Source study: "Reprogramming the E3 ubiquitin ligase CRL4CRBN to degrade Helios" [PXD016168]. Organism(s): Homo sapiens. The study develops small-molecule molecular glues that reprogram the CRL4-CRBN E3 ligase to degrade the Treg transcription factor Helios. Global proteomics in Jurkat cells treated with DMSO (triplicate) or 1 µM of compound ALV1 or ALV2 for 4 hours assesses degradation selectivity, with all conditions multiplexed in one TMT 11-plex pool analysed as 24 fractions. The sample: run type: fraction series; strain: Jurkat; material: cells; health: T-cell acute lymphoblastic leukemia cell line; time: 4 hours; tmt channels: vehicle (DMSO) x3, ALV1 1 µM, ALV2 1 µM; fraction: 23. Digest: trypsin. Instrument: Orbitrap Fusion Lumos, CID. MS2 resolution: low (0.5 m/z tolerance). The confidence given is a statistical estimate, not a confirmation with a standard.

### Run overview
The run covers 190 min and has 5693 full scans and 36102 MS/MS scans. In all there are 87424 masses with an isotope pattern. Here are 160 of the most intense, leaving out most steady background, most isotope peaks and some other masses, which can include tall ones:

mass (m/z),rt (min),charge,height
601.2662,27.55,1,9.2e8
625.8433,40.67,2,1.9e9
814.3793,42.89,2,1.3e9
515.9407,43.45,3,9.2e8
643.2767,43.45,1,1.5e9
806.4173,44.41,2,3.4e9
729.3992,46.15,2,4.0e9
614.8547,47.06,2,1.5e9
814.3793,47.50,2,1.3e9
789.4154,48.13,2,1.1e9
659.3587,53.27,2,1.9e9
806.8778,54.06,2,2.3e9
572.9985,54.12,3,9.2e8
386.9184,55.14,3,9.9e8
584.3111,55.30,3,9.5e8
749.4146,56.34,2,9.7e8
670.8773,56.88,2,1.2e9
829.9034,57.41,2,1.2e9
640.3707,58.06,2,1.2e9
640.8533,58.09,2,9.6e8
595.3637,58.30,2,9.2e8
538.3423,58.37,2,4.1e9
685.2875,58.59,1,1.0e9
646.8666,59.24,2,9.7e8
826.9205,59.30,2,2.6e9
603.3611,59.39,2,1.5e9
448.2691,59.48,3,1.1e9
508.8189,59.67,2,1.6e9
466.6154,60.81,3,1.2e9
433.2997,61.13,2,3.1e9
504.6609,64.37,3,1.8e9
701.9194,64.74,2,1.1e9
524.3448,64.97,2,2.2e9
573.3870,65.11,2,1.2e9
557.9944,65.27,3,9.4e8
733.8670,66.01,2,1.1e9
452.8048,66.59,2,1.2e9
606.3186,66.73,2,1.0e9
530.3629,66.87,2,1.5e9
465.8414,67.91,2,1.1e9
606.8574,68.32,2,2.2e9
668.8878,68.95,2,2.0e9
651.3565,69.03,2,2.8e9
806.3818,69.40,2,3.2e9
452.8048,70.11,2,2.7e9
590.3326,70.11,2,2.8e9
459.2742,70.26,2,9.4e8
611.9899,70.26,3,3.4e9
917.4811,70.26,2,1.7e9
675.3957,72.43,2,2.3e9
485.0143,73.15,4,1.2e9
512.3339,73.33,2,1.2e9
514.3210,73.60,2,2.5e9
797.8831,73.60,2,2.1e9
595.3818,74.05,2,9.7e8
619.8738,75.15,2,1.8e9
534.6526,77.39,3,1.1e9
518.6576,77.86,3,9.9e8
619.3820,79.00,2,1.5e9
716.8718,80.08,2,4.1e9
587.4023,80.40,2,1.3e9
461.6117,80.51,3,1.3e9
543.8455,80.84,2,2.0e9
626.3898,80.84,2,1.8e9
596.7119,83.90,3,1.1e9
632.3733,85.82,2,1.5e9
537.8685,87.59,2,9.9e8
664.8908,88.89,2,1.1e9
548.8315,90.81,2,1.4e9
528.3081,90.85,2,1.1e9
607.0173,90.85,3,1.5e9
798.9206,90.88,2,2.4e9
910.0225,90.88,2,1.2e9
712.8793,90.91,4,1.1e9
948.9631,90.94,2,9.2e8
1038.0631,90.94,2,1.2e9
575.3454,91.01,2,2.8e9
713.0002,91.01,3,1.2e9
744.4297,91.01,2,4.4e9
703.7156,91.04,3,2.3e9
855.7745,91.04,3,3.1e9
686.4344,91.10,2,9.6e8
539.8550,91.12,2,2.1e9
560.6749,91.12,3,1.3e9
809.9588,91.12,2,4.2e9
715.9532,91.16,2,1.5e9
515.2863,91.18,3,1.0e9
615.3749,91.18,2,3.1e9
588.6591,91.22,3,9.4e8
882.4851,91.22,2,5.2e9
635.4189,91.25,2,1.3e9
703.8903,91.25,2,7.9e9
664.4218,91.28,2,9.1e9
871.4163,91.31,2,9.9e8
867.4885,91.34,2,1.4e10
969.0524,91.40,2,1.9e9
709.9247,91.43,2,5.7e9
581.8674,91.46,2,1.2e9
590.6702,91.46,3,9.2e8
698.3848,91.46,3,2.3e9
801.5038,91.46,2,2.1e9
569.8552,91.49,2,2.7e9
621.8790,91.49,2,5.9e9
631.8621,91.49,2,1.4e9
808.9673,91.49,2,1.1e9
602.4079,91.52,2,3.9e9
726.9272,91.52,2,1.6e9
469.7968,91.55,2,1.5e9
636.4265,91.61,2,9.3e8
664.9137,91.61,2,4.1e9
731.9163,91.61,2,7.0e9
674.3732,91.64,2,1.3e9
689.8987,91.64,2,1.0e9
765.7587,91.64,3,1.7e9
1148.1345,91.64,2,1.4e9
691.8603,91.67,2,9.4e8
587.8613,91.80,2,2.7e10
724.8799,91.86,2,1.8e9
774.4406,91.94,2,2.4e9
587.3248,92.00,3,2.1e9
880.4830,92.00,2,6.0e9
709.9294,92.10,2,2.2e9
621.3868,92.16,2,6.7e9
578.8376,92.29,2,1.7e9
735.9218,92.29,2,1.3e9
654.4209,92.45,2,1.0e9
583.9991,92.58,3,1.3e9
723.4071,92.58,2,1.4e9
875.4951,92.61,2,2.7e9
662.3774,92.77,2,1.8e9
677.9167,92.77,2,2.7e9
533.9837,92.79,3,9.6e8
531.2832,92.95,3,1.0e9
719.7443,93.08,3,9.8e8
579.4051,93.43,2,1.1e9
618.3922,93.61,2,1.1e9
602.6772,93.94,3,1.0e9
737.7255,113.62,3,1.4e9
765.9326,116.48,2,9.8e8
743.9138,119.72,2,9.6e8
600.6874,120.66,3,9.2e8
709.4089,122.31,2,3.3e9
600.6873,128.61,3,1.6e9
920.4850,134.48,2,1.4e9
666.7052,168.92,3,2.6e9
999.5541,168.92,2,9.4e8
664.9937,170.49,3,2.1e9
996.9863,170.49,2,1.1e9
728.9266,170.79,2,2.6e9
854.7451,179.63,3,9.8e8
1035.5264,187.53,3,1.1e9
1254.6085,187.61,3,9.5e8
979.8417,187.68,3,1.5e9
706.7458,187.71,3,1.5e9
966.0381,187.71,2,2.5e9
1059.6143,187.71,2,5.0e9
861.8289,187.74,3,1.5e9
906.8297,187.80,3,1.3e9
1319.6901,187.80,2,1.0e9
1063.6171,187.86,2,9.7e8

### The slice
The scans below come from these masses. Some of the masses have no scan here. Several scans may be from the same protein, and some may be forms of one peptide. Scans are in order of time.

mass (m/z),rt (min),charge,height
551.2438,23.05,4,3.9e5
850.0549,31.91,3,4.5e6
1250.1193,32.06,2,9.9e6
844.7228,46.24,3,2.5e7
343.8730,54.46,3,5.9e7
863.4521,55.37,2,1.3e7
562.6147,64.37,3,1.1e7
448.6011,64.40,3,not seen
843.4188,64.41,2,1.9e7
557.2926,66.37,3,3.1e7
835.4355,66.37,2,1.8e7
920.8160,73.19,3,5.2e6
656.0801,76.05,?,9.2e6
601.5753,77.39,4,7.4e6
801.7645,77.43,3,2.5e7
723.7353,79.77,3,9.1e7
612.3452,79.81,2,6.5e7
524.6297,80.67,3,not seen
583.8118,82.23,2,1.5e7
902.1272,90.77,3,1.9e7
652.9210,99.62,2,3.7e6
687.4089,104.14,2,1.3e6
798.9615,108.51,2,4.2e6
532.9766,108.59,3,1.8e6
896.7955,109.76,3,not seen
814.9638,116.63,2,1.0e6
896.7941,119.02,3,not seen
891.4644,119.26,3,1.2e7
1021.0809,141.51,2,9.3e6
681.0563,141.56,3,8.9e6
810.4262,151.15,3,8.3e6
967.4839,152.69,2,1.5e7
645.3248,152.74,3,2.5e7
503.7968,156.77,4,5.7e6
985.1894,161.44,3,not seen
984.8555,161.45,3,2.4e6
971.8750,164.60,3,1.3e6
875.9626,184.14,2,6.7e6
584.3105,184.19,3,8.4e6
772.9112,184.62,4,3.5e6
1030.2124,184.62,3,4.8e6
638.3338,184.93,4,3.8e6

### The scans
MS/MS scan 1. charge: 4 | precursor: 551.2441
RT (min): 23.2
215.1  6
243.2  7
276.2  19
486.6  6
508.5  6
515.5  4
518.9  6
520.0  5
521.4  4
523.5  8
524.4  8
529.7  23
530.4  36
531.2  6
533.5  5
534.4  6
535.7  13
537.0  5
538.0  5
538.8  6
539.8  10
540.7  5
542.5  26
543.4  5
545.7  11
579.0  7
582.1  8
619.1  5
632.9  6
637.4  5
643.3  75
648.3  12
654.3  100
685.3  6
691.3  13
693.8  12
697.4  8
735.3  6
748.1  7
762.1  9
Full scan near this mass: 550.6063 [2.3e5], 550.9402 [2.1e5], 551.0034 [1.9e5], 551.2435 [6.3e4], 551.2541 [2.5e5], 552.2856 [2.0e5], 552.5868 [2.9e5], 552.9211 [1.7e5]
Ranked matches: {"(+229.16)-EQFC(+57.02)DHPLEHC(+57.02)EDTR": "85%"}
Protein: Ankyrin repeat and SOCS box protein 1 (ASB1, Q9Y576)
Peak labels:
* 276.2 = y2
* 523.5 = b6^2 or y12^3
* 530.4 = y8^2
* 579.0 = y9^2
* 643.3 = b13^3
* 693.8 = b9^2
* 762.1 = b10^2

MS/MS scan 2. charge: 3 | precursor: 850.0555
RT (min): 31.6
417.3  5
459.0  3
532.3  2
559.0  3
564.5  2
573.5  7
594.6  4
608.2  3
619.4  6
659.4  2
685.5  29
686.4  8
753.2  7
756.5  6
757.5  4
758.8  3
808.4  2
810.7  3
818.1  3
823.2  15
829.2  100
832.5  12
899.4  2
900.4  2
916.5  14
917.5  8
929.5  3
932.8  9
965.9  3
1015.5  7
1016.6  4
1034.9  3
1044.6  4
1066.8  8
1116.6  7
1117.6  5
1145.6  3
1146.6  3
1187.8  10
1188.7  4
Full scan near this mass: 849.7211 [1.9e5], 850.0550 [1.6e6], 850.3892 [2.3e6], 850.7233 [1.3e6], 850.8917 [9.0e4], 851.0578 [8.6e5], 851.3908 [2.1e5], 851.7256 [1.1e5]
Ranked matches: {"(+229.16)-AGPTEPM(+15.99)DTSEATVC(+57.02)HSDLER": "99%"}
Protein: Calcineurin-binding protein cabin-1 (CABIN1, Q9Y6J0)
Peak labels:
* 417.3 = y3
* 459.0 = y7^2
* 532.3 = y4
* 559.0 = y9^2
* 594.6 = y10^2
* 619.4 = y5
* 685.5 = b5
* 686.4 = b5+i
* 756.5 = y6
* 757.5 = y6+i
* 810.7 = y14^2
* 899.4 = y7-NH3
* 916.5 = y7
* 917.5 = y7+i
* 929.5 = b7
* 932.8 = y16^2
* 1015.5 = y8
* 1044.6 = b8
* 1116.6 = y9
* 1145.6 = b9
* 1187.8 = b20^2

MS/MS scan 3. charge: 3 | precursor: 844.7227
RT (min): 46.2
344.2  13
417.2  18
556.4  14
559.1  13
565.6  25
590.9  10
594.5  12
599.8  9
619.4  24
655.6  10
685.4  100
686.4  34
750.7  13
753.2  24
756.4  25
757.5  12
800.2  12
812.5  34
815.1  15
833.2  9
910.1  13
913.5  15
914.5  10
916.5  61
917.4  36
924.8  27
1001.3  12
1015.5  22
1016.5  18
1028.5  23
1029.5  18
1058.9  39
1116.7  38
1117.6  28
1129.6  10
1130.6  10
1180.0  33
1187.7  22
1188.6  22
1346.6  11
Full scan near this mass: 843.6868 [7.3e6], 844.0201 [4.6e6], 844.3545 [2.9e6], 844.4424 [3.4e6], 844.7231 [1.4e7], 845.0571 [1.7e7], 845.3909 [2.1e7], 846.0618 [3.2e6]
Relative to scan 2, the neutral mass is about 16.00 Da lighter. The peaks in common include that scan's b5, y3, y5, y6, y7, y8, y9^2 and y10^2. Shifted by that mass, divided by the ion's charge: scan 2's b7 to 913.5, b8 to 1028.5, b9 to 1129.6, b20^2 to 1180.0, y16^2 to 924.8.
Ranked matches: {"(+229.16)-AGPTEPMDTSEATVC(+57.02)HSDLER": "99%"}
Protein: Calcineurin-binding protein cabin-1 (CABIN1, Q9Y6J0)
Peak labels:
* 417.2 = y3
* 556.4 = b4
* 559.1 = y9^2
* 594.5 = y10^2
* 599.8 = b10-H2O^2
* 619.4 = y5
* 685.4 = b5
* 686.4 = b5+i
* 750.7 = b13-H2O^2
* 753.2 = y13^2
* 756.4 = y6
* 757.5 = y6+i
* 913.5 = b7
* 914.5 = b7+i
* 916.5 = y7
* 917.4 = y7+i
* 924.8 = y16^2
* 1001.3 = b17^2
* 1015.5 = y8
* 1028.5 = b8
* 1029.5 = b8+i
* 1058.9 = b18^2
* 1116.7 = y20^2 or y9
* 1129.6 = b9
* 1180.0 = b20^2
* 1187.7 = y10

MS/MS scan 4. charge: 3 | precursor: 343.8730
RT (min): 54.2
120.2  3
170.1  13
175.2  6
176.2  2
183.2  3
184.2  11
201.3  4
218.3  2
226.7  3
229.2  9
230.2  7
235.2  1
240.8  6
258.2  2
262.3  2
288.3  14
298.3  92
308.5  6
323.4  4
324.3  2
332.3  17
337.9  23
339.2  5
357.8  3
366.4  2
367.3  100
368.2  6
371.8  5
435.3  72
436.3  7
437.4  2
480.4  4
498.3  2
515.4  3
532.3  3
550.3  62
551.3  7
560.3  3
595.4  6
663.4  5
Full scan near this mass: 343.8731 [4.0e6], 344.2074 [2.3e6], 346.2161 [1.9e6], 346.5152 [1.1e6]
Ranked matches: {"(+229.16)-GPMNILR": "75%"}
Protein: Gamma-aminobutyric acid receptor subunit alpha-2 (GABRA2, P47869), if the peptide is right
Peak labels:
* 175.2 = y1
* 288.3 = y2
* 337.9 = p-H2O^3
* 371.8 = b5^2

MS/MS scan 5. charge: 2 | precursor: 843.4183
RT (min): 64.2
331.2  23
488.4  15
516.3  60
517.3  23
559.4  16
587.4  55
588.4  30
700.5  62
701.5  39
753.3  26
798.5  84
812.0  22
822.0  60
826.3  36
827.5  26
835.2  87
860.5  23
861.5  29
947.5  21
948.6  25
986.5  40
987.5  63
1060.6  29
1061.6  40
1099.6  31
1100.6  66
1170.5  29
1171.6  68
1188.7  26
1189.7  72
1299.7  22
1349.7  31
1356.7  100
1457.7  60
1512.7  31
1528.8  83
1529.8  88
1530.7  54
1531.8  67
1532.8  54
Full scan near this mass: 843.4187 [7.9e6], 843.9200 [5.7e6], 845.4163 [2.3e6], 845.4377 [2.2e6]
Ranked matches: {"(+229.16)-TGQALC(+57.02)SLQC(+57.02)YR": "99%"}
Protein: INO80 complex subunit B (INO80B, Q9C086)
Peak labels:
* 331.2 = b1
* 488.4 = a3
* 516.3 = b3
* 517.3 = b3+i
* 559.4 = a4
* 587.4 = b4
* 700.5 = b5
* 826.3 = y6
* 860.5 = b6
* 947.5 = b7
* 986.5 = y7
* 1060.6 = b8
* 1099.6 = y8
* 1170.5 = y9
* 1171.6 = b9-NH3
* 1188.7 = b9

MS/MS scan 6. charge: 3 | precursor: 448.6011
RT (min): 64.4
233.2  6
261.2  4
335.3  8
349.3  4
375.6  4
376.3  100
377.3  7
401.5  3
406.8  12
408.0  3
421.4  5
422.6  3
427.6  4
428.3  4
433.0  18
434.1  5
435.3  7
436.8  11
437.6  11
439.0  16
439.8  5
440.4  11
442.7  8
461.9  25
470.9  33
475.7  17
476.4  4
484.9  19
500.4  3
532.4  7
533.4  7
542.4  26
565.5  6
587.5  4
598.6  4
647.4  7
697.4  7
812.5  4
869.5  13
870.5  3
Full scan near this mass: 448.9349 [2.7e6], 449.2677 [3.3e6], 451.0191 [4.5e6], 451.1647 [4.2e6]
Ranked matches: {"FLSHLVDGVK(+229.16)": "99%"}
Protein: Exportin-7 (XPO7, Q9UIA9)
Peak labels:
* 233.2 = a2
* 261.2 = b2
* 349.3 = b6^2
* 376.3 = y1
* 377.3 = y1+i
* 406.8 = b7^2
* 435.3 = b8^2
* 475.7 = b9-H2O^2
* 484.9 = b9^2
* 532.4 = y3
* 542.4 = y8^2
* 647.4 = y4
* 697.4 = b6
* 812.5 = b7
* 869.5 = b8
* 870.5 = b8+i

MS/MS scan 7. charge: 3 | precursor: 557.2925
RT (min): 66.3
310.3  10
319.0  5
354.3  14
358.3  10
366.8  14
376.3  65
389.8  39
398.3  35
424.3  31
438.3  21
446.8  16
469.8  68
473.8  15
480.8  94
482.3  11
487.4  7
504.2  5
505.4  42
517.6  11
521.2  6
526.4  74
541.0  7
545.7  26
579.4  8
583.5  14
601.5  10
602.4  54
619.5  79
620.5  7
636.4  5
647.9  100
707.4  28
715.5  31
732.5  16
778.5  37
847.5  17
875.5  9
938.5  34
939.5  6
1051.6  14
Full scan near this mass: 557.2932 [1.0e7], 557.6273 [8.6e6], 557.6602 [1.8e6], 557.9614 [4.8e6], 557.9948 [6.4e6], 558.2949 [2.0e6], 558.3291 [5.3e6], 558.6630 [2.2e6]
Ranked matches: {"(+229.16)-SDFQAC(+57.02)LNEK(+229.16)": "99%"}
Protein: Iron-responsive element-binding protein 2 (IREB2, P48200)
Peak labels:
* 310.3 = y3^2
* 354.3 = b4^2
* 358.3 = y1-H2O
* 366.8 = y4^2
* 376.3 = y1
* 389.8 = b5^2
* 446.8 = y5^2
* 469.8 = b6^2
* 482.3 = y6^2
* 487.4 = y2-H2O
* 505.4 = y2
* 526.4 = b7^2
* 579.4 = b3
* 583.5 = b8^2
* 601.5 = y3-H2O
* 602.4 = y3-NH3
* 619.5 = y3
* 620.5 = y3+i
* 647.9 = b9^2
* 707.4 = b4
* 715.5 = y4-NH3
* 732.5 = y4
* 778.5 = b5
* 875.5 = y5-NH3
* 938.5 = b6
* 939.5 = b6+i
* 1051.6 = b7

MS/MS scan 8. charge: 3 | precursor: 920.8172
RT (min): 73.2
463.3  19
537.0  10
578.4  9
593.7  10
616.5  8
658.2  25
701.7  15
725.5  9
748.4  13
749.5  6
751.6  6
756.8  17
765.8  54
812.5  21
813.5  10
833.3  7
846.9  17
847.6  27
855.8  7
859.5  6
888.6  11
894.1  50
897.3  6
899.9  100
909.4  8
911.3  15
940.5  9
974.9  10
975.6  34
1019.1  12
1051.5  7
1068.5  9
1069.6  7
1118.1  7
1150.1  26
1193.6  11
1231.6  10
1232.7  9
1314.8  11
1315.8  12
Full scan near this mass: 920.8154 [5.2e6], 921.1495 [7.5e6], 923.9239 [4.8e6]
Ranked matches: {"(+229.16)-K(+229.16)INEELESQYQQSM(+15.99)DSK(+229.16)": "99%"}
Protein: Small acidic protein (SMAP, O00193)
Peak labels:
* 463.3 = y2
* 537.0 = b5^2
* 578.4 = y3
* 593.7 = b6^2
* 616.5 = y8^2
* 658.2 = b7^2
* 701.7 = b8^2
* 725.5 = y4
* 765.8 = b9^2
* 812.5 = y5
* 813.5 = y5+i
* 846.9 = b10^2
* 909.4 = y13^2
* 911.3 = b11^2
* 940.5 = y6
* 974.9 = b12^2
* 1051.5 = y7-NH3
* 1068.5 = y7
* 1069.6 = y7+i
* 1231.6 = y8
* 1232.7 = y8+i
* 1314.8 = b7

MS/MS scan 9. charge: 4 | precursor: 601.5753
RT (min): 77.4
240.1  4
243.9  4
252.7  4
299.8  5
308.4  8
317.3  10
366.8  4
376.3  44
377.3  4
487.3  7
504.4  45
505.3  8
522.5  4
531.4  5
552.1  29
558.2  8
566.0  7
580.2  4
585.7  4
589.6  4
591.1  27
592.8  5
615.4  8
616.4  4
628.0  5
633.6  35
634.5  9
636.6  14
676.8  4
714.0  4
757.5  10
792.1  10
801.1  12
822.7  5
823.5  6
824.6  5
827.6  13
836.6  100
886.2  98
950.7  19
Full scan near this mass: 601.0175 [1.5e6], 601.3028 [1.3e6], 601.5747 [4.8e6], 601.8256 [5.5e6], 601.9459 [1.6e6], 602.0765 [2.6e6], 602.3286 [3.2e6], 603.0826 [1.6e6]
Ranked matches: {"(+229.16)-ISSDQLSSEHLSSAVEQK(+229.16)": "99%"}
Protein: von Willebrand factor A domain-containing protein 8 (VWA8, A3KMH1)
Peak labels:
* 317.3 = y3^2
* 366.8 = y4^2
* 376.3 = y1
* 377.3 = y1+i
* 487.3 = y2-NH3
* 504.4 = y2
* 505.3 = y2+i
* 615.4 = y3-H2O
* 633.6 = y3
* 634.5 = y3+i
* 757.5 = b12^2
* 792.1 = b13-H2O^2
* 801.1 = b13^2
* 822.7 = y13^2
* 827.6 = b14-H2O^2
* 836.6 = b14^2
* 886.2 = b15^2
* 950.7 = b16^2

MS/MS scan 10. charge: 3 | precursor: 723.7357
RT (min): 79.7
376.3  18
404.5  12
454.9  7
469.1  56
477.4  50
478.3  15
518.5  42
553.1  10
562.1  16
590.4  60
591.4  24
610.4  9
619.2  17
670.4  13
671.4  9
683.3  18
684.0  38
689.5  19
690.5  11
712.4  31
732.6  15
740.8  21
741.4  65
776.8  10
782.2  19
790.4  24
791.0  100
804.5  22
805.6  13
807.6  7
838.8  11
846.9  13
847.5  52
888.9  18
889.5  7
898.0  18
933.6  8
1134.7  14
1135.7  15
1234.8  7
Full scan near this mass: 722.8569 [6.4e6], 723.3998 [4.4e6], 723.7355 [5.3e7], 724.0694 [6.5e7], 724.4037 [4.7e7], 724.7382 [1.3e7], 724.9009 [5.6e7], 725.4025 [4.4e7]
Ranked matches: {"(+229.16)-VNLNHEVSNEDVLTK(+229.16)": "99%"}
Protein: FAST kinase domain-containing protein 2, mitochondrial (FASTKD2, Q9NYY8)
Peak labels:
* 376.3 = y1
* 404.5 = b5^2
* 469.1 = b6^2
* 477.4 = y2
* 478.3 = y2+i
* 518.5 = b7^2
* 562.1 = b8^2
* 590.4 = y3
* 591.4 = y3+i
* 619.2 = b9^2
* 670.4 = b4
* 683.3 = b10^2
* 689.5 = y4
* 690.5 = y4+i
* 740.8 = b11^2
* 790.4 = b12^2
* 804.5 = y5
* 805.6 = y5+i
* 846.9 = b13^2
* 933.6 = y6
* 1134.7 = y8

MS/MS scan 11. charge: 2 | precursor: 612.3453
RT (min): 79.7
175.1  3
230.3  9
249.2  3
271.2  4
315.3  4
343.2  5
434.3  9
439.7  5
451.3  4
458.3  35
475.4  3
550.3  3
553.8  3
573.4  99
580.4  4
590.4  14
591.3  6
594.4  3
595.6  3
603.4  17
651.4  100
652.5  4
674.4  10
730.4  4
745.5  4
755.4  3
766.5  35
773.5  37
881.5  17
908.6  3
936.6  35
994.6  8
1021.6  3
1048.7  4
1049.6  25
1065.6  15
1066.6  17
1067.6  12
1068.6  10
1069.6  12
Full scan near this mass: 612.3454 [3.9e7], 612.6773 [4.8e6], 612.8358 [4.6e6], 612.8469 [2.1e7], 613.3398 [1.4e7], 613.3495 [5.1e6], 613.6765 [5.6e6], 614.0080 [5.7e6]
Ranked matches: {"(+229.16)-LDDTVYLR": "99%"}
Protein: FAST kinase domain-containing protein 2, mitochondrial (FASTKD2, Q9NYY8)
Peak labels:
* 175.1 = y1
* 271.2 = y2-NH3
* 315.3 = a1
* 343.2 = b1
* 434.3 = y3-NH3
* 451.3 = y3
* 458.3 = b2
* 550.3 = y4
* 573.4 = b3
* 603.4 = p-H2O^2
* 651.4 = y5
* 652.5 = y5+i
* 674.4 = b4
* 745.5 = a5
* 755.4 = b5-H2O
* 766.5 = y6
* 773.5 = b5
* 881.5 = y7
* 908.6 = a6
* 936.6 = b6
* 1021.6 = a7
* 1049.6 = b7

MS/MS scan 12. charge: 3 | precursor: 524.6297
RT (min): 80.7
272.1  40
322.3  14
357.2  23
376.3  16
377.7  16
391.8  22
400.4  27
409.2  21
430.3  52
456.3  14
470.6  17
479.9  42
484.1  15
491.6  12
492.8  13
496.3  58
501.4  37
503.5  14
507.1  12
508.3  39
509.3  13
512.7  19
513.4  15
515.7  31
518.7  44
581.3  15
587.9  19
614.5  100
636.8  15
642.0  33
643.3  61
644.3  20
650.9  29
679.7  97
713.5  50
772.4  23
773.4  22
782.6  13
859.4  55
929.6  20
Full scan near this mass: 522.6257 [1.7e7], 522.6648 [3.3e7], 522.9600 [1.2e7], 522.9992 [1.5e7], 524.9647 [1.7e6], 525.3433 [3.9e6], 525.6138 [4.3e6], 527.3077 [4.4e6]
Ranked matches: {"(+229.16)-SAILVSEFSHPR": "99%"}
Protein: GDP-fucose protein O-fucosyltransferase 3 (FUT10, Q6P4F1)
Peak labels:
* 272.1 = y2
* 322.3 = y5^2
* 377.7 = y6-H2O^2
* 391.8 = b6-H2O^2
* 409.2 = y3
* 430.3 = y7^2
* 456.3 = b7-H2O^2
* 479.9 = y8^2
* 496.3 = y4
* 501.4 = b3
* 518.7 = p-H2O^3
* 614.5 = b4
* 642.0 = b10-H2O^2
* 643.3 = y5
* 644.3 = y5+i
* 650.9 = b10^2
* 713.5 = b5
* 772.4 = y6
* 859.4 = y7
* 929.6 = b7

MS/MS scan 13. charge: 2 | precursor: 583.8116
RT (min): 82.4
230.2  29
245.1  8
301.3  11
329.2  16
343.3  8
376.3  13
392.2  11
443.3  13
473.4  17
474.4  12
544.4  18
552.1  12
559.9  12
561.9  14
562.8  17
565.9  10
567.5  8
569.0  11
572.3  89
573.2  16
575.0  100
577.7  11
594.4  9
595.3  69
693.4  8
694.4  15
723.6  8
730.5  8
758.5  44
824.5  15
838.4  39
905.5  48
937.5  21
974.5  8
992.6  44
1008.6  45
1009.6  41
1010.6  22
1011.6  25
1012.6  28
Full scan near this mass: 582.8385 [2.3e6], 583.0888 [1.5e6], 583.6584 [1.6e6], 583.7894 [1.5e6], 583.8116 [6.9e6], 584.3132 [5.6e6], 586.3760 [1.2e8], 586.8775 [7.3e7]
Ranked matches: {"(+229.16)-VNEWFSR": "99%"}
Protein: Breast cancer type 1 susceptibility protein (BRCA1, P38398)
Peak labels:
* 245.1 = y2-NH3
* 301.3 = a1
* 329.2 = b1
* 392.2 = y3-NH3
* 443.3 = b2
* 544.4 = a3
* 572.3 = b3
* 573.2 = b3+i
* 575.0 = p-H2O^2
* 595.3 = y4
* 730.5 = a4
* 758.5 = b4
* 838.4 = y6
* 905.5 = b5
* 974.5 = b6-H2O
* 992.6 = b6

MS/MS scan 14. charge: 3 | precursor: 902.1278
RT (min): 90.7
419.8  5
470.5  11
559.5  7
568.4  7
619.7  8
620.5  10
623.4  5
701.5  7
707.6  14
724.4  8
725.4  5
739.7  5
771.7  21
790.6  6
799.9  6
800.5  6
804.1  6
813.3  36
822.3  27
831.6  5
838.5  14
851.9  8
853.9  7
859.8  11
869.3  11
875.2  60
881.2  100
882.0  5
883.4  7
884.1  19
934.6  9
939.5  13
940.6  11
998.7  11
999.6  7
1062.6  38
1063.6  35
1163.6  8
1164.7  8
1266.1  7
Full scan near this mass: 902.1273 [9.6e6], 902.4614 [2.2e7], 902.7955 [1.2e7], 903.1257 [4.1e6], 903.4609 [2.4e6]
Ranked matches: {"(+229.16)-EQTLHTPVM(+15.99)MQTPQLTSTIM(+15.99)R": "50%", "(+229.16)-EQTLHTPVMM(+15.99)QTPQLTSTIM(+15.99)R": "50%"}
Localization is not certain.
Protein: Cohesin subunit SA-2 (STAG2, Q8N3U4)
Peak labels (best match):
* 470.5 = b6^2
* 568.4 = b8^2
* 623.4 = y5
* 701.5 = b4
* 707.6 = b10^2
* 724.4 = y6
* 725.4 = y6+i
* 771.7 = b11^2
* 822.3 = b12^2
* 838.5 = b5
* 883.4 = y15^2
* 934.6 = b14^2
* 939.5 = b6
* 1062.6 = y9
* 1163.6 = y10
* 1164.7 = y20-H2O^2
* 1266.1 = b20^2

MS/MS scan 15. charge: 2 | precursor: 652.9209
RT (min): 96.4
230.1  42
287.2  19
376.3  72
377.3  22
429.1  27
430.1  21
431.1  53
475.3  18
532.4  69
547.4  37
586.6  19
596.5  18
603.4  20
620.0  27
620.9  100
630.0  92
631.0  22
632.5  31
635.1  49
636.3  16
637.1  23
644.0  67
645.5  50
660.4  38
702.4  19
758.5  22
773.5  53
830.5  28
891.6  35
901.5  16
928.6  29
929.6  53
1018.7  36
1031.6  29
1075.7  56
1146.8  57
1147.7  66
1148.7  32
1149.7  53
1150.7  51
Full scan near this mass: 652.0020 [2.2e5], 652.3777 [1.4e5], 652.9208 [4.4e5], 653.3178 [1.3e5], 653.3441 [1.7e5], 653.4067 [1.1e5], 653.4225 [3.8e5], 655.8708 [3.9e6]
Ranked matches: {"(+229.16)-GPYLLGVK(+229.16)": "99%"}
Protein: Iron-responsive element-binding protein 2 (IREB2, P48200)
Peak labels:
* 287.2 = b1
* 376.3 = y1
* 377.3 = y1+i
* 475.3 = y2
* 532.4 = y3
* 547.4 = b3
* 644.0 = p-H2O^2
* 645.5 = y4
* 660.4 = b4
* 758.5 = y5
* 773.5 = b5
* 830.5 = b6
* 929.6 = b7
* 1018.7 = y7

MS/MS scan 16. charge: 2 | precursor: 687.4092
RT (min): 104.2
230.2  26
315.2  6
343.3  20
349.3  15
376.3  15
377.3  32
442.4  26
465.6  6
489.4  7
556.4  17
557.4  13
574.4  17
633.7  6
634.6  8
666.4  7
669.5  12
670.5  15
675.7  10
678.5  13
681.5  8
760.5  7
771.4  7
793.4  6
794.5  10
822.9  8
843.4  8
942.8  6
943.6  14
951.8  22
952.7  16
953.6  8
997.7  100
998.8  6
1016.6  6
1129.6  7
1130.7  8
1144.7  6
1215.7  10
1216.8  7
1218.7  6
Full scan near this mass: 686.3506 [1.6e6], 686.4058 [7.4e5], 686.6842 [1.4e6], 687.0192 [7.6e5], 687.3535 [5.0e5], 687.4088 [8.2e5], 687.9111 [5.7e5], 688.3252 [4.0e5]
Ranked matches: {"(+229.16)-FPGSAALVGAVR": "90%"}
Protein: Death-inducer obliterator 1 (DIDO1, Q9BTC0)
Peak labels:
* 343.3 = y7^2
* 349.3 = a1
* 377.3 = b1
* 678.5 = p-H2O^2
* 760.5 = b6
* 843.4 = y9
* 997.7 = y11
* 998.8 = y11+i

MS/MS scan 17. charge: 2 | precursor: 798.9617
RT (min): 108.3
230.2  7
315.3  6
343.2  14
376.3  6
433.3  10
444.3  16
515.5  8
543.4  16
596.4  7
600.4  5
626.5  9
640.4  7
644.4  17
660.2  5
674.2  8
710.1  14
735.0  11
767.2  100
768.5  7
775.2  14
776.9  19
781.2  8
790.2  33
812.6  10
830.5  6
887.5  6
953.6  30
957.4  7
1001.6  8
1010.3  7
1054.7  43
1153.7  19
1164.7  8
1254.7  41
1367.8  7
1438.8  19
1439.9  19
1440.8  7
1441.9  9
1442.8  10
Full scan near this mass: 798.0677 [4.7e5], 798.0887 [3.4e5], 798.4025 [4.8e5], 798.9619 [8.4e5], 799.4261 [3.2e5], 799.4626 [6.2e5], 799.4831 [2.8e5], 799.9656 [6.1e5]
Ranked matches: {"(+229.16)-ITVTWGNYGK(+229.16)": "99%"}
Protein: E3 SUMO-protein ligase PIAS4 (PIAS4, Q8N2W9)
Peak labels:
* 315.3 = a1
* 343.2 = b1
* 376.3 = y1
* 433.3 = y2
* 444.3 = b2
* 515.5 = a3
* 543.4 = b3
* 596.4 = y3
* 626.5 = b4-H2O
* 644.4 = b4
* 790.2 = p-H2O^2
* 812.6 = b5-H2O
* 830.5 = b5
* 887.5 = b6
* 953.6 = y6
* 1001.6 = b7
* 1054.7 = y7
* 1153.7 = y8
* 1164.7 = b8
* 1254.7 = y9

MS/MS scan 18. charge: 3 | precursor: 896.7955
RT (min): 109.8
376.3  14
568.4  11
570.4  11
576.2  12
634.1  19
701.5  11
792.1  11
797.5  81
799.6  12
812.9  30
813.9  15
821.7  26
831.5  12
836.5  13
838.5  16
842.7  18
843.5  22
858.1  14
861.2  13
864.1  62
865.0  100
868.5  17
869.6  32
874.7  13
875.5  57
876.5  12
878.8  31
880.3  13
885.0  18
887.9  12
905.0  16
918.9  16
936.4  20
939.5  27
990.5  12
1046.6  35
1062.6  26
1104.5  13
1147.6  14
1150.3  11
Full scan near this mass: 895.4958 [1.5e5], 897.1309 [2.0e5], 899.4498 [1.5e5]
Ranked matches: {"(+229.16)-EQTLHTPVMM(+15.99)QTPQLTSTIMR": "55%", "(+229.16)-EQTLHTPVM(+15.99)MQTPQLTSTIMR": "25%", "(+229.16)-EQTLHTPVMMQTPQLTSTIM(+15.99)R": "5%"}
Localization is not certain.
Protein: Cohesin subunit SA-2 (STAG2, Q8N3U4)
Peak labels (best match):
* 568.4 = b8^2
* 634.1 = b9^2
* 701.5 = b4
* 812.9 = b12-H2O^2
* 838.5 = b5
* 875.5 = y15^2
* 939.5 = b6
* 1046.6 = y9
* 1147.6 = y10

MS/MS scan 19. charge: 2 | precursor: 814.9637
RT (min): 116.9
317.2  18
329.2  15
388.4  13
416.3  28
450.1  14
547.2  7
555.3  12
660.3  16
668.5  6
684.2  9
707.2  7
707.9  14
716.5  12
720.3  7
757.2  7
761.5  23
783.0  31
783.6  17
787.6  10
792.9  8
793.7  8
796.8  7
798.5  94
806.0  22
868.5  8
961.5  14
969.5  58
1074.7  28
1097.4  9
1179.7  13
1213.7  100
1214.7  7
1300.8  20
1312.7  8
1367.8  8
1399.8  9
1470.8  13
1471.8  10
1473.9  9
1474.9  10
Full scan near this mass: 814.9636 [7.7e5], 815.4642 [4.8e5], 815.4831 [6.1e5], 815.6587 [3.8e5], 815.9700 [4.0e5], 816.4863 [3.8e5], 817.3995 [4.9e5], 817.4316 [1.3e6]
Ranked matches: {"(+229.16)-SVPTFTVIPEGPR": "98%"}
Protein: INO80 complex subunit B (INO80B, Q9C086)
Peak labels:
* 317.2 = b1
* 329.2 = y3
* 388.4 = a2
* 416.3 = b2
* 555.3 = y5
* 668.5 = y6
* 761.5 = b5
* 806.0 = p-H2O^2
* 868.5 = y8
* 961.5 = b7
* 1074.7 = b8
* 1213.7 = y11
* 1214.7 = y11+i
* 1300.8 = b10
* 1312.7 = y12

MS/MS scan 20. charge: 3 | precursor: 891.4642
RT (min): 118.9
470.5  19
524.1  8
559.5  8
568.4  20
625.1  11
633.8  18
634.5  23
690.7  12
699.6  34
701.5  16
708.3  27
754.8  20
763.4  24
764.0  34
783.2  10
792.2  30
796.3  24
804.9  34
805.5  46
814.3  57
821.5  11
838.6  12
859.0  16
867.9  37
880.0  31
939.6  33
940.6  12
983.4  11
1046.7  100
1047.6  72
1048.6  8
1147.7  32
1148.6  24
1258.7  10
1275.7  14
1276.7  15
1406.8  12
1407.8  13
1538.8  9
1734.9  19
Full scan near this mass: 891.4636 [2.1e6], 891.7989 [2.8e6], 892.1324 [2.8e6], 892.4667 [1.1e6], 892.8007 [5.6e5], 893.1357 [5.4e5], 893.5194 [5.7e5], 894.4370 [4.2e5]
Ranked matches: {"(+229.16)-EQTLHTPVMMQTPQLTSTIMR": "99%"}
Protein: Cohesin subunit SA-2 (STAG2, Q8N3U4)
Peak labels:
* 470.5 = b6^2
* 524.1 = y9^2
* 559.5 = b8-H2O^2
* 568.4 = b8^2
* 633.8 = b9^2
* 699.6 = b10^2
* 701.5 = b4
* 708.3 = y6
* 754.8 = b11-H2O^2 or b11-NH3^2
* 763.4 = b11^2
* 804.9 = b12-H2O^2
* 814.3 = b12^2
* 821.5 = y7 or b5-NH3
* 838.6 = b5
* 867.9 = y15^2
* 939.6 = b6
* 940.6 = b6+i
* 983.4 = b15^2
* 1046.7 = y9
* 1047.6 = y9+i
* 1147.7 = y10
* 1148.6 = y10+i
* 1275.7 = y11
* 1406.8 = y12
* 1407.8 = y12+i

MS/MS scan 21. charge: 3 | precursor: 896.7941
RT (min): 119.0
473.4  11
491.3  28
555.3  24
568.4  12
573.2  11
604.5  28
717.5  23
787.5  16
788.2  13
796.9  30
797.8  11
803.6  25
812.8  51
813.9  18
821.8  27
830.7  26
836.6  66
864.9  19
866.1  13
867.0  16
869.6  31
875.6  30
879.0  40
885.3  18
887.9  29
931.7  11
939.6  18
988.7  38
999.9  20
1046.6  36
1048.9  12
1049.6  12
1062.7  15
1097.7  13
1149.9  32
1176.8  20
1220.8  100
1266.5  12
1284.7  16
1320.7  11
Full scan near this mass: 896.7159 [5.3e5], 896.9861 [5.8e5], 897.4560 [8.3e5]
Ranked matches: {"(+229.16)-EQTLHTPVMM(+15.99)QTPQLTSTIMR": "50%", "(+229.16)-EQTLHTPVM(+15.99)MQTPQLTSTIMR": "25%", "(+229.16)-EQTLHTPVMMQTPQLTSTIM(+15.99)R": "15%"}
Localization is not certain.
Protein: Cohesin subunit SA-2 (STAG2, Q8N3U4)
Peak labels (best match):
* 568.4 = b8^2
* 803.6 = y7-H2O
* 875.6 = y15^2
* 939.6 = b6
* 1046.6 = y9

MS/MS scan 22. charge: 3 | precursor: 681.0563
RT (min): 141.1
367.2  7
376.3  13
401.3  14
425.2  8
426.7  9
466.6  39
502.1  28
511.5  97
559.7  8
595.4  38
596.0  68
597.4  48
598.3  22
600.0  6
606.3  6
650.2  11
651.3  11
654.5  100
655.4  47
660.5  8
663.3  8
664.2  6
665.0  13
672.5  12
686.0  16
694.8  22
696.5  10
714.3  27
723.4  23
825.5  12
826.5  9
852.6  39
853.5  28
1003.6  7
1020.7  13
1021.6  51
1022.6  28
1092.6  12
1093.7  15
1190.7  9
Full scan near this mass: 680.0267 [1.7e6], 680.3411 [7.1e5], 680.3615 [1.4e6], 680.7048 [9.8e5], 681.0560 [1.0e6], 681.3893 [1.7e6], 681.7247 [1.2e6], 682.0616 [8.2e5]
Ranked matches: {"(+229.16)-EVPVPTPAPVEVPVPER": "99%"}
Protein: Histone-lysine N-methyltransferase SETD1A (SETD1A, O15047)
Peak labels:
* 376.3 = b5^2
* 401.3 = y3
* 502.1 = b8-H2O^2
* 511.5 = y9^2
* 559.7 = b9^2
* 595.4 = y11^2
* 597.4 = y5
* 598.3 = y5+i
* 600.0 = b10-H2O^2
* 654.5 = b4
* 655.4 = b4+i
* 694.8 = y13^2
* 696.5 = y6
* 723.4 = b12^2
* 825.5 = y7
* 852.6 = b6
* 853.5 = b6+i
* 1003.6 = y9-H2O
* 1020.7 = b8
* 1021.6 = y9
* 1022.6 = y9+i
* 1092.6 = y10

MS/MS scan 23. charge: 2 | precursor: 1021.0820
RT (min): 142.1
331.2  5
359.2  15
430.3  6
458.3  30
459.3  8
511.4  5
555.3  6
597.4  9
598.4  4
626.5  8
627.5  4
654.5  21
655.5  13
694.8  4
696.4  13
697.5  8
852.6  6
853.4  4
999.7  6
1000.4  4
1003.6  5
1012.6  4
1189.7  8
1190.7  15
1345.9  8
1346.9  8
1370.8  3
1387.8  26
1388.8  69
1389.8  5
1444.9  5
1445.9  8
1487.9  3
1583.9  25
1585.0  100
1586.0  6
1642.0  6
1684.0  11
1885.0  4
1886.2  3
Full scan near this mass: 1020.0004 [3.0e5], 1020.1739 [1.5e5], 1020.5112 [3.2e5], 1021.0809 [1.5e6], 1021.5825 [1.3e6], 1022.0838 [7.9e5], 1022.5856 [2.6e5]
Same neutral mass as scan 22, in a different charge state. Shared peaks include scan 22's b4, b6, y5, y6 and y9^2.
Ranked matches: {"(+229.16)-EVPVPTPAPVEVPVPER": "99%"}
Protein: Histone-lysine N-methyltransferase SETD1A (SETD1A, O15047)
Peak labels:
* 331.2 = a1
* 359.2 = b1
* 430.3 = a2
* 458.3 = b2
* 459.3 = b2+i
* 511.4 = y9^2
* 555.3 = b3
* 597.4 = y5
* 598.4 = y5+i
* 626.5 = a4
* 654.5 = b4
* 696.4 = y6
* 852.6 = b6
* 1003.6 = y9-H2O
* 1189.7 = y11
* 1345.9 = b11
* 1346.9 = b11+i
* 1370.8 = y13-NH3
* 1387.8 = y13
* 1444.9 = b12
* 1583.9 = y15

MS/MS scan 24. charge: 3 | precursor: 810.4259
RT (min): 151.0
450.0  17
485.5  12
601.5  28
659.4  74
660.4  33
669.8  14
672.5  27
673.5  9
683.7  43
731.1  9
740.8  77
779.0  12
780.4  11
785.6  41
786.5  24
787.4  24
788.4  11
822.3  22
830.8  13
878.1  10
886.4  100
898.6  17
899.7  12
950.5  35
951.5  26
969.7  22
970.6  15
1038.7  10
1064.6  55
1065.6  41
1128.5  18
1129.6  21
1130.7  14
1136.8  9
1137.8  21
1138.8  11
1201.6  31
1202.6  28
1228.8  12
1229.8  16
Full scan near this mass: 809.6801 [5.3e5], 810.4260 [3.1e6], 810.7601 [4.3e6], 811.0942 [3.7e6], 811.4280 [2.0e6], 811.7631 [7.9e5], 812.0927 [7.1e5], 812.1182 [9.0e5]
Ranked matches: {"(+229.16)-SQ(+0.98)LLLLAC(+57.02)VHNYQPC(+57.02)VQR": "90%"}
Protein: Endoplasmic reticulum aminopeptidase 1 (ERAP1, Q9NZ08)
Peak labels:
* 450.0 = b6^2
* 485.5 = b7^2
* 601.5 = y9^2
* 659.4 = y5
* 660.4 = y5+i
* 672.5 = b4
* 673.5 = b4+i
* 683.7 = b10^2
* 731.1 = y11^2
* 740.8 = b11^2
* 785.6 = b5
* 786.5 = b5+i
* 787.4 = y6
* 788.4 = y6+i
* 822.3 = b12^2
* 886.4 = b13^2
* 898.6 = b6
* 950.5 = y7
* 951.5 = y7+i
* 969.7 = b7
* 970.6 = b7+i
* 1064.6 = y8
* 1065.6 = y8+i
* 1128.5 = b17^2
* 1129.6 = b8
* 1130.7 = b8+i
* 1201.6 = y9
* 1202.6 = y9+i
* 1228.8 = b9

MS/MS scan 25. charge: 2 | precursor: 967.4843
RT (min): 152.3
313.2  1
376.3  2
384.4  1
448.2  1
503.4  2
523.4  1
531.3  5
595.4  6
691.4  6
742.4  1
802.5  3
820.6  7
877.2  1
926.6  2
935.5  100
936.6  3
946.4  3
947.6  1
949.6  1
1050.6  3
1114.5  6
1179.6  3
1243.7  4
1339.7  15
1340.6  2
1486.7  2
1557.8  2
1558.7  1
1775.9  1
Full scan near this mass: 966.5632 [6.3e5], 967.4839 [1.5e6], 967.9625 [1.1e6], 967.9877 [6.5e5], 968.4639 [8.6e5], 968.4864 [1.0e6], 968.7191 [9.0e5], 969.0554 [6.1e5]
Ranked matches: {"(+229.16)-M(+15.99)AFPC(+57.02)FDEPAFK(+229.16)": "99%"}
Protein: Endoplasmic reticulum aminopeptidase 1 (ERAP1, Q9NZ08)
Peak labels:
* 376.3 = y1
* 523.4 = y2
* 595.4 = b3
* 691.4 = y4
* 802.5 = y5-H2O
* 820.6 = y5
* 935.5 = y6
* 936.6 = y6+i
* 1114.5 = b7
* 1243.7 = b8
* 1339.7 = y9
* 1340.6 = b9
* 1486.7 = y10
* 1557.8 = y11
* 1558.7 = b11

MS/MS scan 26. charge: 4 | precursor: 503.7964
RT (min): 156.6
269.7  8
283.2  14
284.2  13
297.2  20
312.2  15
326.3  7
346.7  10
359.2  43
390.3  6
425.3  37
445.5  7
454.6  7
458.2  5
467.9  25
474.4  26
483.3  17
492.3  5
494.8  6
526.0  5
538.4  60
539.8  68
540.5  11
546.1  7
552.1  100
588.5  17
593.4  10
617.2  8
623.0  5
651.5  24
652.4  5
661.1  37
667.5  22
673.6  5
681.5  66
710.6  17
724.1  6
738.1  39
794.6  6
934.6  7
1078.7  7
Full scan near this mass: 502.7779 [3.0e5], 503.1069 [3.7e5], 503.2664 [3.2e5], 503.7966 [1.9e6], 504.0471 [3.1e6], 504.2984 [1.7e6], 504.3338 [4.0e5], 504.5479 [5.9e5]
Ranked matches: {"(+229.16)-EPHVSSVLPWIILHR": "99%"}
Protein: Calcineurin-binding protein cabin-1 (CABIN1, Q9Y6J0)
Peak labels:
* 269.7 = y4^2
* 297.2 = b3^2
* 312.2 = y2
* 326.3 = y5^2
* 346.7 = b4^2
* 359.2 = b1
* 390.3 = b5^2
* 425.3 = y3
* 467.9 = y7^2
* 474.4 = b7-H2O^2 or y12^3
* 483.3 = b7^2
* 538.4 = y4
* 539.8 = b8^2
* 552.1 = y14^3
* 588.5 = b9^2
* 593.4 = b3
* 617.2 = y10^2
* 651.5 = y5
* 652.4 = y5+i
* 661.1 = y11^2
* 681.5 = b10^2
* 710.6 = y12^2
* 738.1 = b11^2
* 794.6 = b12^2
* 934.6 = y7
* 1078.7 = b8

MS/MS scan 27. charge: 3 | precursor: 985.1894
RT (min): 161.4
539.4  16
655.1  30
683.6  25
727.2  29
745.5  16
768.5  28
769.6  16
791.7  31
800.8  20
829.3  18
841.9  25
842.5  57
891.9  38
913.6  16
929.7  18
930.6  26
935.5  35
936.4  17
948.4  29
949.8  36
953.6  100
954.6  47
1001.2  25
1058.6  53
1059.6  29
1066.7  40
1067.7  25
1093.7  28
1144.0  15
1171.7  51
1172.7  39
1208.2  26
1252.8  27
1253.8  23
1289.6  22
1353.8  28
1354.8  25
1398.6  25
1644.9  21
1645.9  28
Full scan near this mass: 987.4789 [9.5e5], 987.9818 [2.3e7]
Ranked matches: {"(+229.16)-TTSPEALEIHGSFTWLGQTQYK(+229.16) at M+1": "90%", "(+229.16)-TTSPEALEIHGSFTWLGQ(+0.98)TQYK(+229.16)": "10%"}
The extra dalton could be deamidation or an isotope peak.
Protein: Trafficking protein particle complex subunit 8 (TRAPPC8, Q9Y2L5)
Peak labels (best match):
* 539.4 = y2
* 655.1 = b10^2
* 683.6 = b11^2
* 727.2 = b12^2
* 745.5 = b5
* 768.5 = y4
* 769.6 = y4+i
* 791.7 = b13-H2O^2
* 800.8 = b13^2
* 891.9 = y13^2
* 929.7 = b7
* 948.4 = y14^2
* 953.6 = y6
* 954.6 = y6+i
* 1058.6 = b8
* 1059.6 = b8+i
* 1066.7 = y7
* 1067.7 = y7+i
* 1144.0 = b19^2
* 1171.7 = b9
* 1172.7 = b9+i
* 1252.8 = y8
* 1253.8 = y8+i
* 1289.6 = b21^2
* 1353.8 = y9
* 1354.8 = y9+i
* 1644.9 = y12

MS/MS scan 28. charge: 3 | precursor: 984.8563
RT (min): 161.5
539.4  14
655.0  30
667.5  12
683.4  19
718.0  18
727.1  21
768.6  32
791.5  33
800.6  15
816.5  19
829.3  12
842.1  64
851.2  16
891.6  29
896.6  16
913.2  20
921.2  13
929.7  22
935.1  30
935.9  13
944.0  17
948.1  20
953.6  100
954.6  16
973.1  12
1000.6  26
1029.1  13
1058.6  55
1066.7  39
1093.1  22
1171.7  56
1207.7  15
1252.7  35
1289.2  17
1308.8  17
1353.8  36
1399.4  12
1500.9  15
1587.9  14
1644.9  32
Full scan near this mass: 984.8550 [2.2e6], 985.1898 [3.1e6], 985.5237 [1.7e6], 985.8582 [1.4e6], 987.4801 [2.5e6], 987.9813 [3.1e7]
Ranked matches: {"(+229.16)-TTSPEALEIHGSFTWLGQTQYK(+229.16)": "99%"}
Protein: Trafficking protein particle complex subunit 8 (TRAPPC8, Q9Y2L5)
Peak labels:
* 539.4 = y2
* 655.0 = b10^2
* 667.5 = y3
* 683.4 = b11^2
* 718.0 = b12-H2O^2
* 727.1 = b12^2
* 768.6 = y4
* 791.5 = b13-H2O^2
* 800.6 = b13^2
* 816.5 = b6
* 842.1 = b14-H2O^2
* 851.2 = b14^2
* 891.6 = y13^2
* 896.6 = y5
* 935.1 = b15-H2O^2
* 944.0 = b15^2
* 948.1 = y14^2
* 953.6 = y6
* 954.6 = y6+i
* 1000.6 = b16^2
* 1029.1 = b17^2
* 1058.6 = b8
* 1066.7 = y7
* 1093.1 = b18^2
* 1171.7 = b9
* 1207.7 = b20^2
* 1252.7 = y8
* 1289.2 = b21^2
* 1308.8 = b10
* 1353.8 = y9
* 1500.9 = y10
* 1587.9 = y11
* 1644.9 = y12

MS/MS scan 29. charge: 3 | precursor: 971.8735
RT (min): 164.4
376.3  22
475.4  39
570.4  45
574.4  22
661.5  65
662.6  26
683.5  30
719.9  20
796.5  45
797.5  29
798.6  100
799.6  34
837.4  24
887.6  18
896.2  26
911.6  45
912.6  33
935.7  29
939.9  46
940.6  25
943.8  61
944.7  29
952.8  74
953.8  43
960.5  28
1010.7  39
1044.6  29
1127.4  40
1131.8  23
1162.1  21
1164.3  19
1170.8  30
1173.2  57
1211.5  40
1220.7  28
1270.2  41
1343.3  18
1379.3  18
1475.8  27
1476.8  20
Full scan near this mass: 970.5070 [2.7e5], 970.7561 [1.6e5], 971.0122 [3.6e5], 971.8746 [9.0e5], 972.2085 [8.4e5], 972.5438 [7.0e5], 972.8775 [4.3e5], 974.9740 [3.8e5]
Ranked matches: {"(+229.16)-PQDIIFTSGGTESNNLVIHSVVK(+229.16)": "99%"}
Protein: Selenocysteine lyase (SCLY, Q96I15)
Peak labels:
* 376.3 = y1
* 475.4 = y2
* 570.4 = b3
* 574.4 = y3
* 661.5 = y4
* 662.6 = y4+i
* 683.5 = b4
* 719.9 = y11^2
* 796.5 = b5
* 797.5 = b5+i
* 798.6 = y5
* 799.6 = y5+i
* 896.2 = b15^2
* 911.6 = y6
* 912.6 = y6+i
* 935.7 = y16^2
* 952.8 = b16^2
* 1010.7 = y7
* 1044.6 = b7
* 1127.4 = b19^2
* 1131.8 = b8
* 1170.8 = b20^2
* 1475.8 = b12
* 1476.8 = b12+i

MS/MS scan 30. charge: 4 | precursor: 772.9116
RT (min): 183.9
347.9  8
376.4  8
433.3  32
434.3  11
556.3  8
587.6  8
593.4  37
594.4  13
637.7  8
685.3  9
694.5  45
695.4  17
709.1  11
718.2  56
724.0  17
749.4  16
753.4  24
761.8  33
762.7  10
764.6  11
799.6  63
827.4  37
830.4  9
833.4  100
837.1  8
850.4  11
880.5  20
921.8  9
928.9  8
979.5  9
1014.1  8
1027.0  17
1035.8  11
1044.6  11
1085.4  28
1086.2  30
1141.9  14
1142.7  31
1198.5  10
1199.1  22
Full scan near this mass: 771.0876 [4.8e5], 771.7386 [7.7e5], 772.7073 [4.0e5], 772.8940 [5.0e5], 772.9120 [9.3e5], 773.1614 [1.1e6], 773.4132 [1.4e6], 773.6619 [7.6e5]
Ranked matches: {"(+229.16)-C(+57.02)SNEAVLVATFHPTDPTVLITC(+57.02)GK(+229.16)": "90%"}
Protein: Echinoderm microtubule-associated protein-like 2 (EML2, O95834)
Peak labels:
* 347.9 = y4^2
* 376.4 = y1
* 433.3 = y2
* 434.3 = y2+i
* 587.6 = b9^2
* 593.4 = y3
* 594.4 = y3+i
* 694.5 = y4
* 695.4 = y4+i
* 1035.8 = b17^2
* 1085.4 = b18^2 or b8-NH3
* 1141.9 = b19^2
* 1198.5 = b20^2

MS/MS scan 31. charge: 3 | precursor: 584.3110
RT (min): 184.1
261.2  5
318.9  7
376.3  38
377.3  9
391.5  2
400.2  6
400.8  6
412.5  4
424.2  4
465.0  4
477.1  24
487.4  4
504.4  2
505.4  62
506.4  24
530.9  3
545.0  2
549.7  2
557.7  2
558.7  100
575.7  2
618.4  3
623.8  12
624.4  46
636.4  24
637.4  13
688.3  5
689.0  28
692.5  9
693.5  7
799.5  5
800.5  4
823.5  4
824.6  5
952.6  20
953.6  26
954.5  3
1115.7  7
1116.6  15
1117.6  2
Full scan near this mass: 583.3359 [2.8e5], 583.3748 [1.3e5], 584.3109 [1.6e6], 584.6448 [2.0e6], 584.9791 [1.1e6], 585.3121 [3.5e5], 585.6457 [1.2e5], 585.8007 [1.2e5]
Ranked matches: {"(+229.16)-YSLVMEYMEK(+229.16)": "99%"}
Protein: Receptor-interacting serine/threonine-protein kinase 1 (RIPK1, Q13546)
Peak labels:
* 318.9 = y3^2
* 376.3 = y1
* 377.3 = y1+i
* 400.2 = y4^2
* 412.5 = b5^2
* 465.0 = y5^2
* 477.1 = b6^2
* 487.4 = y2-H2O
* 505.4 = y2
* 506.4 = y2+i
* 558.7 = b7^2
* 618.4 = y3-H2O
* 623.8 = b8^2
* 636.4 = y3
* 688.3 = b9^2
* 692.5 = b4
* 799.5 = y4
* 823.5 = b5
* 952.6 = b6
* 1115.7 = b7

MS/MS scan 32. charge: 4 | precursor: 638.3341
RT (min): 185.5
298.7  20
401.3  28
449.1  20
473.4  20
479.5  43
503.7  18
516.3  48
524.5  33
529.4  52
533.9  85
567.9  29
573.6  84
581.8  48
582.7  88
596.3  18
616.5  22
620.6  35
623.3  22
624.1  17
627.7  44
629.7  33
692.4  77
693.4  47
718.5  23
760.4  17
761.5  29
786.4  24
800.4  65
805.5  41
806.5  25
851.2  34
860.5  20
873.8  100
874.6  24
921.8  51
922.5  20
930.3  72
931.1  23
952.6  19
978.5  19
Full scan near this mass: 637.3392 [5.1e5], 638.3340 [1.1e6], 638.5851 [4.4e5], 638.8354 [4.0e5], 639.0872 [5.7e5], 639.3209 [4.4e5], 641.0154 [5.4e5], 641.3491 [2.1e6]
Ranked matches: {"(+229.16)-TQHLSNDHIC(+57.02)YFLYQILR": "99%"}
Protein: Mitogen-activated protein kinase 1 (MAPK1, P28482)
Peak labels:
* 298.7 = b3^2
* 401.3 = y3
* 479.5 = b10^3
* 529.4 = y4
* 533.9 = b11^3
* 581.8 = b8^2
* 582.7 = b12^3
* 596.3 = b3
* 620.6 = b13^3
* 692.4 = y5
* 718.5 = b10^2
* 800.4 = b11^2
* 805.5 = y6
* 806.5 = y6+i
* 873.8 = b12^2
* 921.8 = y14^2
* 930.3 = b13^2
* 952.6 = y7
* 978.5 = y15^2

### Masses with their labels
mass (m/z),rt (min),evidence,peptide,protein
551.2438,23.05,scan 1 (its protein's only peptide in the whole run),(+229.16)-EQFC(+57.02)DHPLEHC(+57.02)EDTR,ASB1 (rests on one peptide)
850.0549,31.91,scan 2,(+229.16)-AGPTEPM(+15.99)DTSEATVC(+57.02)HSDLER,CABIN1
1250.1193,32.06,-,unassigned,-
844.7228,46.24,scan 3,(+229.16)-AGPTEPMDTSEATVC(+57.02)HSDLER,CABIN1
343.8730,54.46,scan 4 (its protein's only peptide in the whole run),(+229.16)-GPMNILR (uncertain),"GABRA2, if the peptide is right (rests on one peptide)"
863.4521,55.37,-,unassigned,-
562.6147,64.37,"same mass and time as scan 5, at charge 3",(+229.16)-TGQALC(+57.02)SLQC(+57.02)YR,INO80B
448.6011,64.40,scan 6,FLSHLVDGVK(+229.16),XPO7
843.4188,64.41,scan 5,(+229.16)-TGQALC(+57.02)SLQC(+57.02)YR,INO80B
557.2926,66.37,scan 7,(+229.16)-SDFQAC(+57.02)LNEK(+229.16),IREB2
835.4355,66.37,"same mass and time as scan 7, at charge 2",(+229.16)-SDFQAC(+57.02)LNEK(+229.16),IREB2
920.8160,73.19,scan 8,(+229.16)-K(+229.16)INEELESQYQQSM(+15.99)DSK(+229.16),SMAP
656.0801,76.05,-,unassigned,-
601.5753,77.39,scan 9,(+229.16)-ISSDQLSSEHLSSAVEQK(+229.16),VWA8
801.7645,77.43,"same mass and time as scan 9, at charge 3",(+229.16)-ISSDQLSSEHLSSAVEQK(+229.16),VWA8
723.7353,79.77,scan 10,(+229.16)-VNLNHEVSNEDVLTK(+229.16),FASTKD2
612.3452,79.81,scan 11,(+229.16)-LDDTVYLR,FASTKD2
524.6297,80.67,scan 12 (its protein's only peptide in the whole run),(+229.16)-SAILVSEFSHPR,FUT10 (rests on one peptide)
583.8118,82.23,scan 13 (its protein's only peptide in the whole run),(+229.16)-VNEWFSR,BRCA1 (rests on one peptide)
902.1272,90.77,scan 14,(+229.16)-EQTLHTPVM(+15.99)MQTPQLTSTIM(+15.99)R (site uncertain),STAG2
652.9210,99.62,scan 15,(+229.16)-GPYLLGVK(+229.16),IREB2
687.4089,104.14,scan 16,(+229.16)-FPGSAALVGAVR,DIDO1
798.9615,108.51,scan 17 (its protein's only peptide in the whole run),(+229.16)-ITVTWGNYGK(+229.16),PIAS4 (rests on one peptide)
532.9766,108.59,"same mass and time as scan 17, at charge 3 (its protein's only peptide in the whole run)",(+229.16)-ITVTWGNYGK(+229.16),PIAS4 (rests on one peptide)
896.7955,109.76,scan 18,(+229.16)-EQTLHTPVMM(+15.99)QTPQLTSTIMR (site uncertain),STAG2
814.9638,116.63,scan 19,(+229.16)-SVPTFTVIPEGPR,INO80B
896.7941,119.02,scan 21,(+229.16)-EQTLHTPVMM(+15.99)QTPQLTSTIMR (site uncertain),STAG2
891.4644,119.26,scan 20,(+229.16)-EQTLHTPVMMQTPQLTSTIMR,STAG2
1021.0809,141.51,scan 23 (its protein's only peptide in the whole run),(+229.16)-EVPVPTPAPVEVPVPER,SETD1A (rests on one peptide)
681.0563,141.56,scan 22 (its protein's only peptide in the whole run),(+229.16)-EVPVPTPAPVEVPVPER,SETD1A (rests on one peptide)
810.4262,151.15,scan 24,(+229.16)-SQ(+0.98)LLLLAC(+57.02)VHNYQPC(+57.02)VQR,ERAP1
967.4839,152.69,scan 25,(+229.16)-M(+15.99)AFPC(+57.02)FDEPAFK(+229.16),ERAP1
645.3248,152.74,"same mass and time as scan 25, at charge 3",(+229.16)-M(+15.99)AFPC(+57.02)FDEPAFK(+229.16),ERAP1
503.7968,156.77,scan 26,(+229.16)-EPHVSSVLPWIILHR,CABIN1
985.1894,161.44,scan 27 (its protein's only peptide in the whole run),(+229.16)-TTSPEALEIHGSFTWLGQTQYK(+229.16) at M+1,TRAPPC8 (rests on one peptide)
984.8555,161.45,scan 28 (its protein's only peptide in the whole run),(+229.16)-TTSPEALEIHGSFTWLGQTQYK(+229.16),TRAPPC8 (rests on one peptide)
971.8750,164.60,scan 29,(+229.16)-PQDIIFTSGGTESNNLVIHSVVK(+229.16),SCLY
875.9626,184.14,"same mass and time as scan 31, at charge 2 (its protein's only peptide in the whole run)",(+229.16)-YSLVMEYMEK(+229.16),RIPK1 (rests on one peptide)
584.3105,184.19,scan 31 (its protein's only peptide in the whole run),(+229.16)-YSLVMEYMEK(+229.16),RIPK1 (rests on one peptide)
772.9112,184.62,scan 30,(+229.16)-C(+57.02)SNEAVLVATFHPTDPTVLITC(+57.02)GK(+229.16),EML2
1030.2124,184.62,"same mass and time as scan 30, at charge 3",(+229.16)-C(+57.02)SNEAVLVATFHPTDPTVLITC(+57.02)GK(+229.16),EML2
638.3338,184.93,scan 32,(+229.16)-TQHLSNDHIC(+57.02)YFLYQILR,MAPK1

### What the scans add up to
- Scans 2, 3 and 26: 2 peptides of Calcineurin-binding protein cabin-1 (CABIN1, Q9Y6J0). These scans cover residues 839-853 and 1755-1775 of its 2220 residues.
- Scans 5 and 19: 2 peptides of INO80 complex subunit B (INO80B, Q9C086). These scans cover residues 84-96 and 325-336 of its 356 residues.
- Scans 7 and 15: 2 peptides of Iron-responsive element-binding protein 2 (IREB2, P48200). These scans cover residues 462-471 and 861-868 of its 963 residues.
- Scans 10 and 11: 2 peptides of FAST kinase domain-containing protein 2, mitochondrial (FASTKD2, Q9NYY8). These scans cover residues 133-147 and 549-556 of its 710 residues.
- Scans 24 and 25: 2 peptides of Endoplasmic reticulum aminopeptidase 1 (ERAP1, Q9NZ08). These scans cover residues 189-200 and 729-746 of its 941 residues.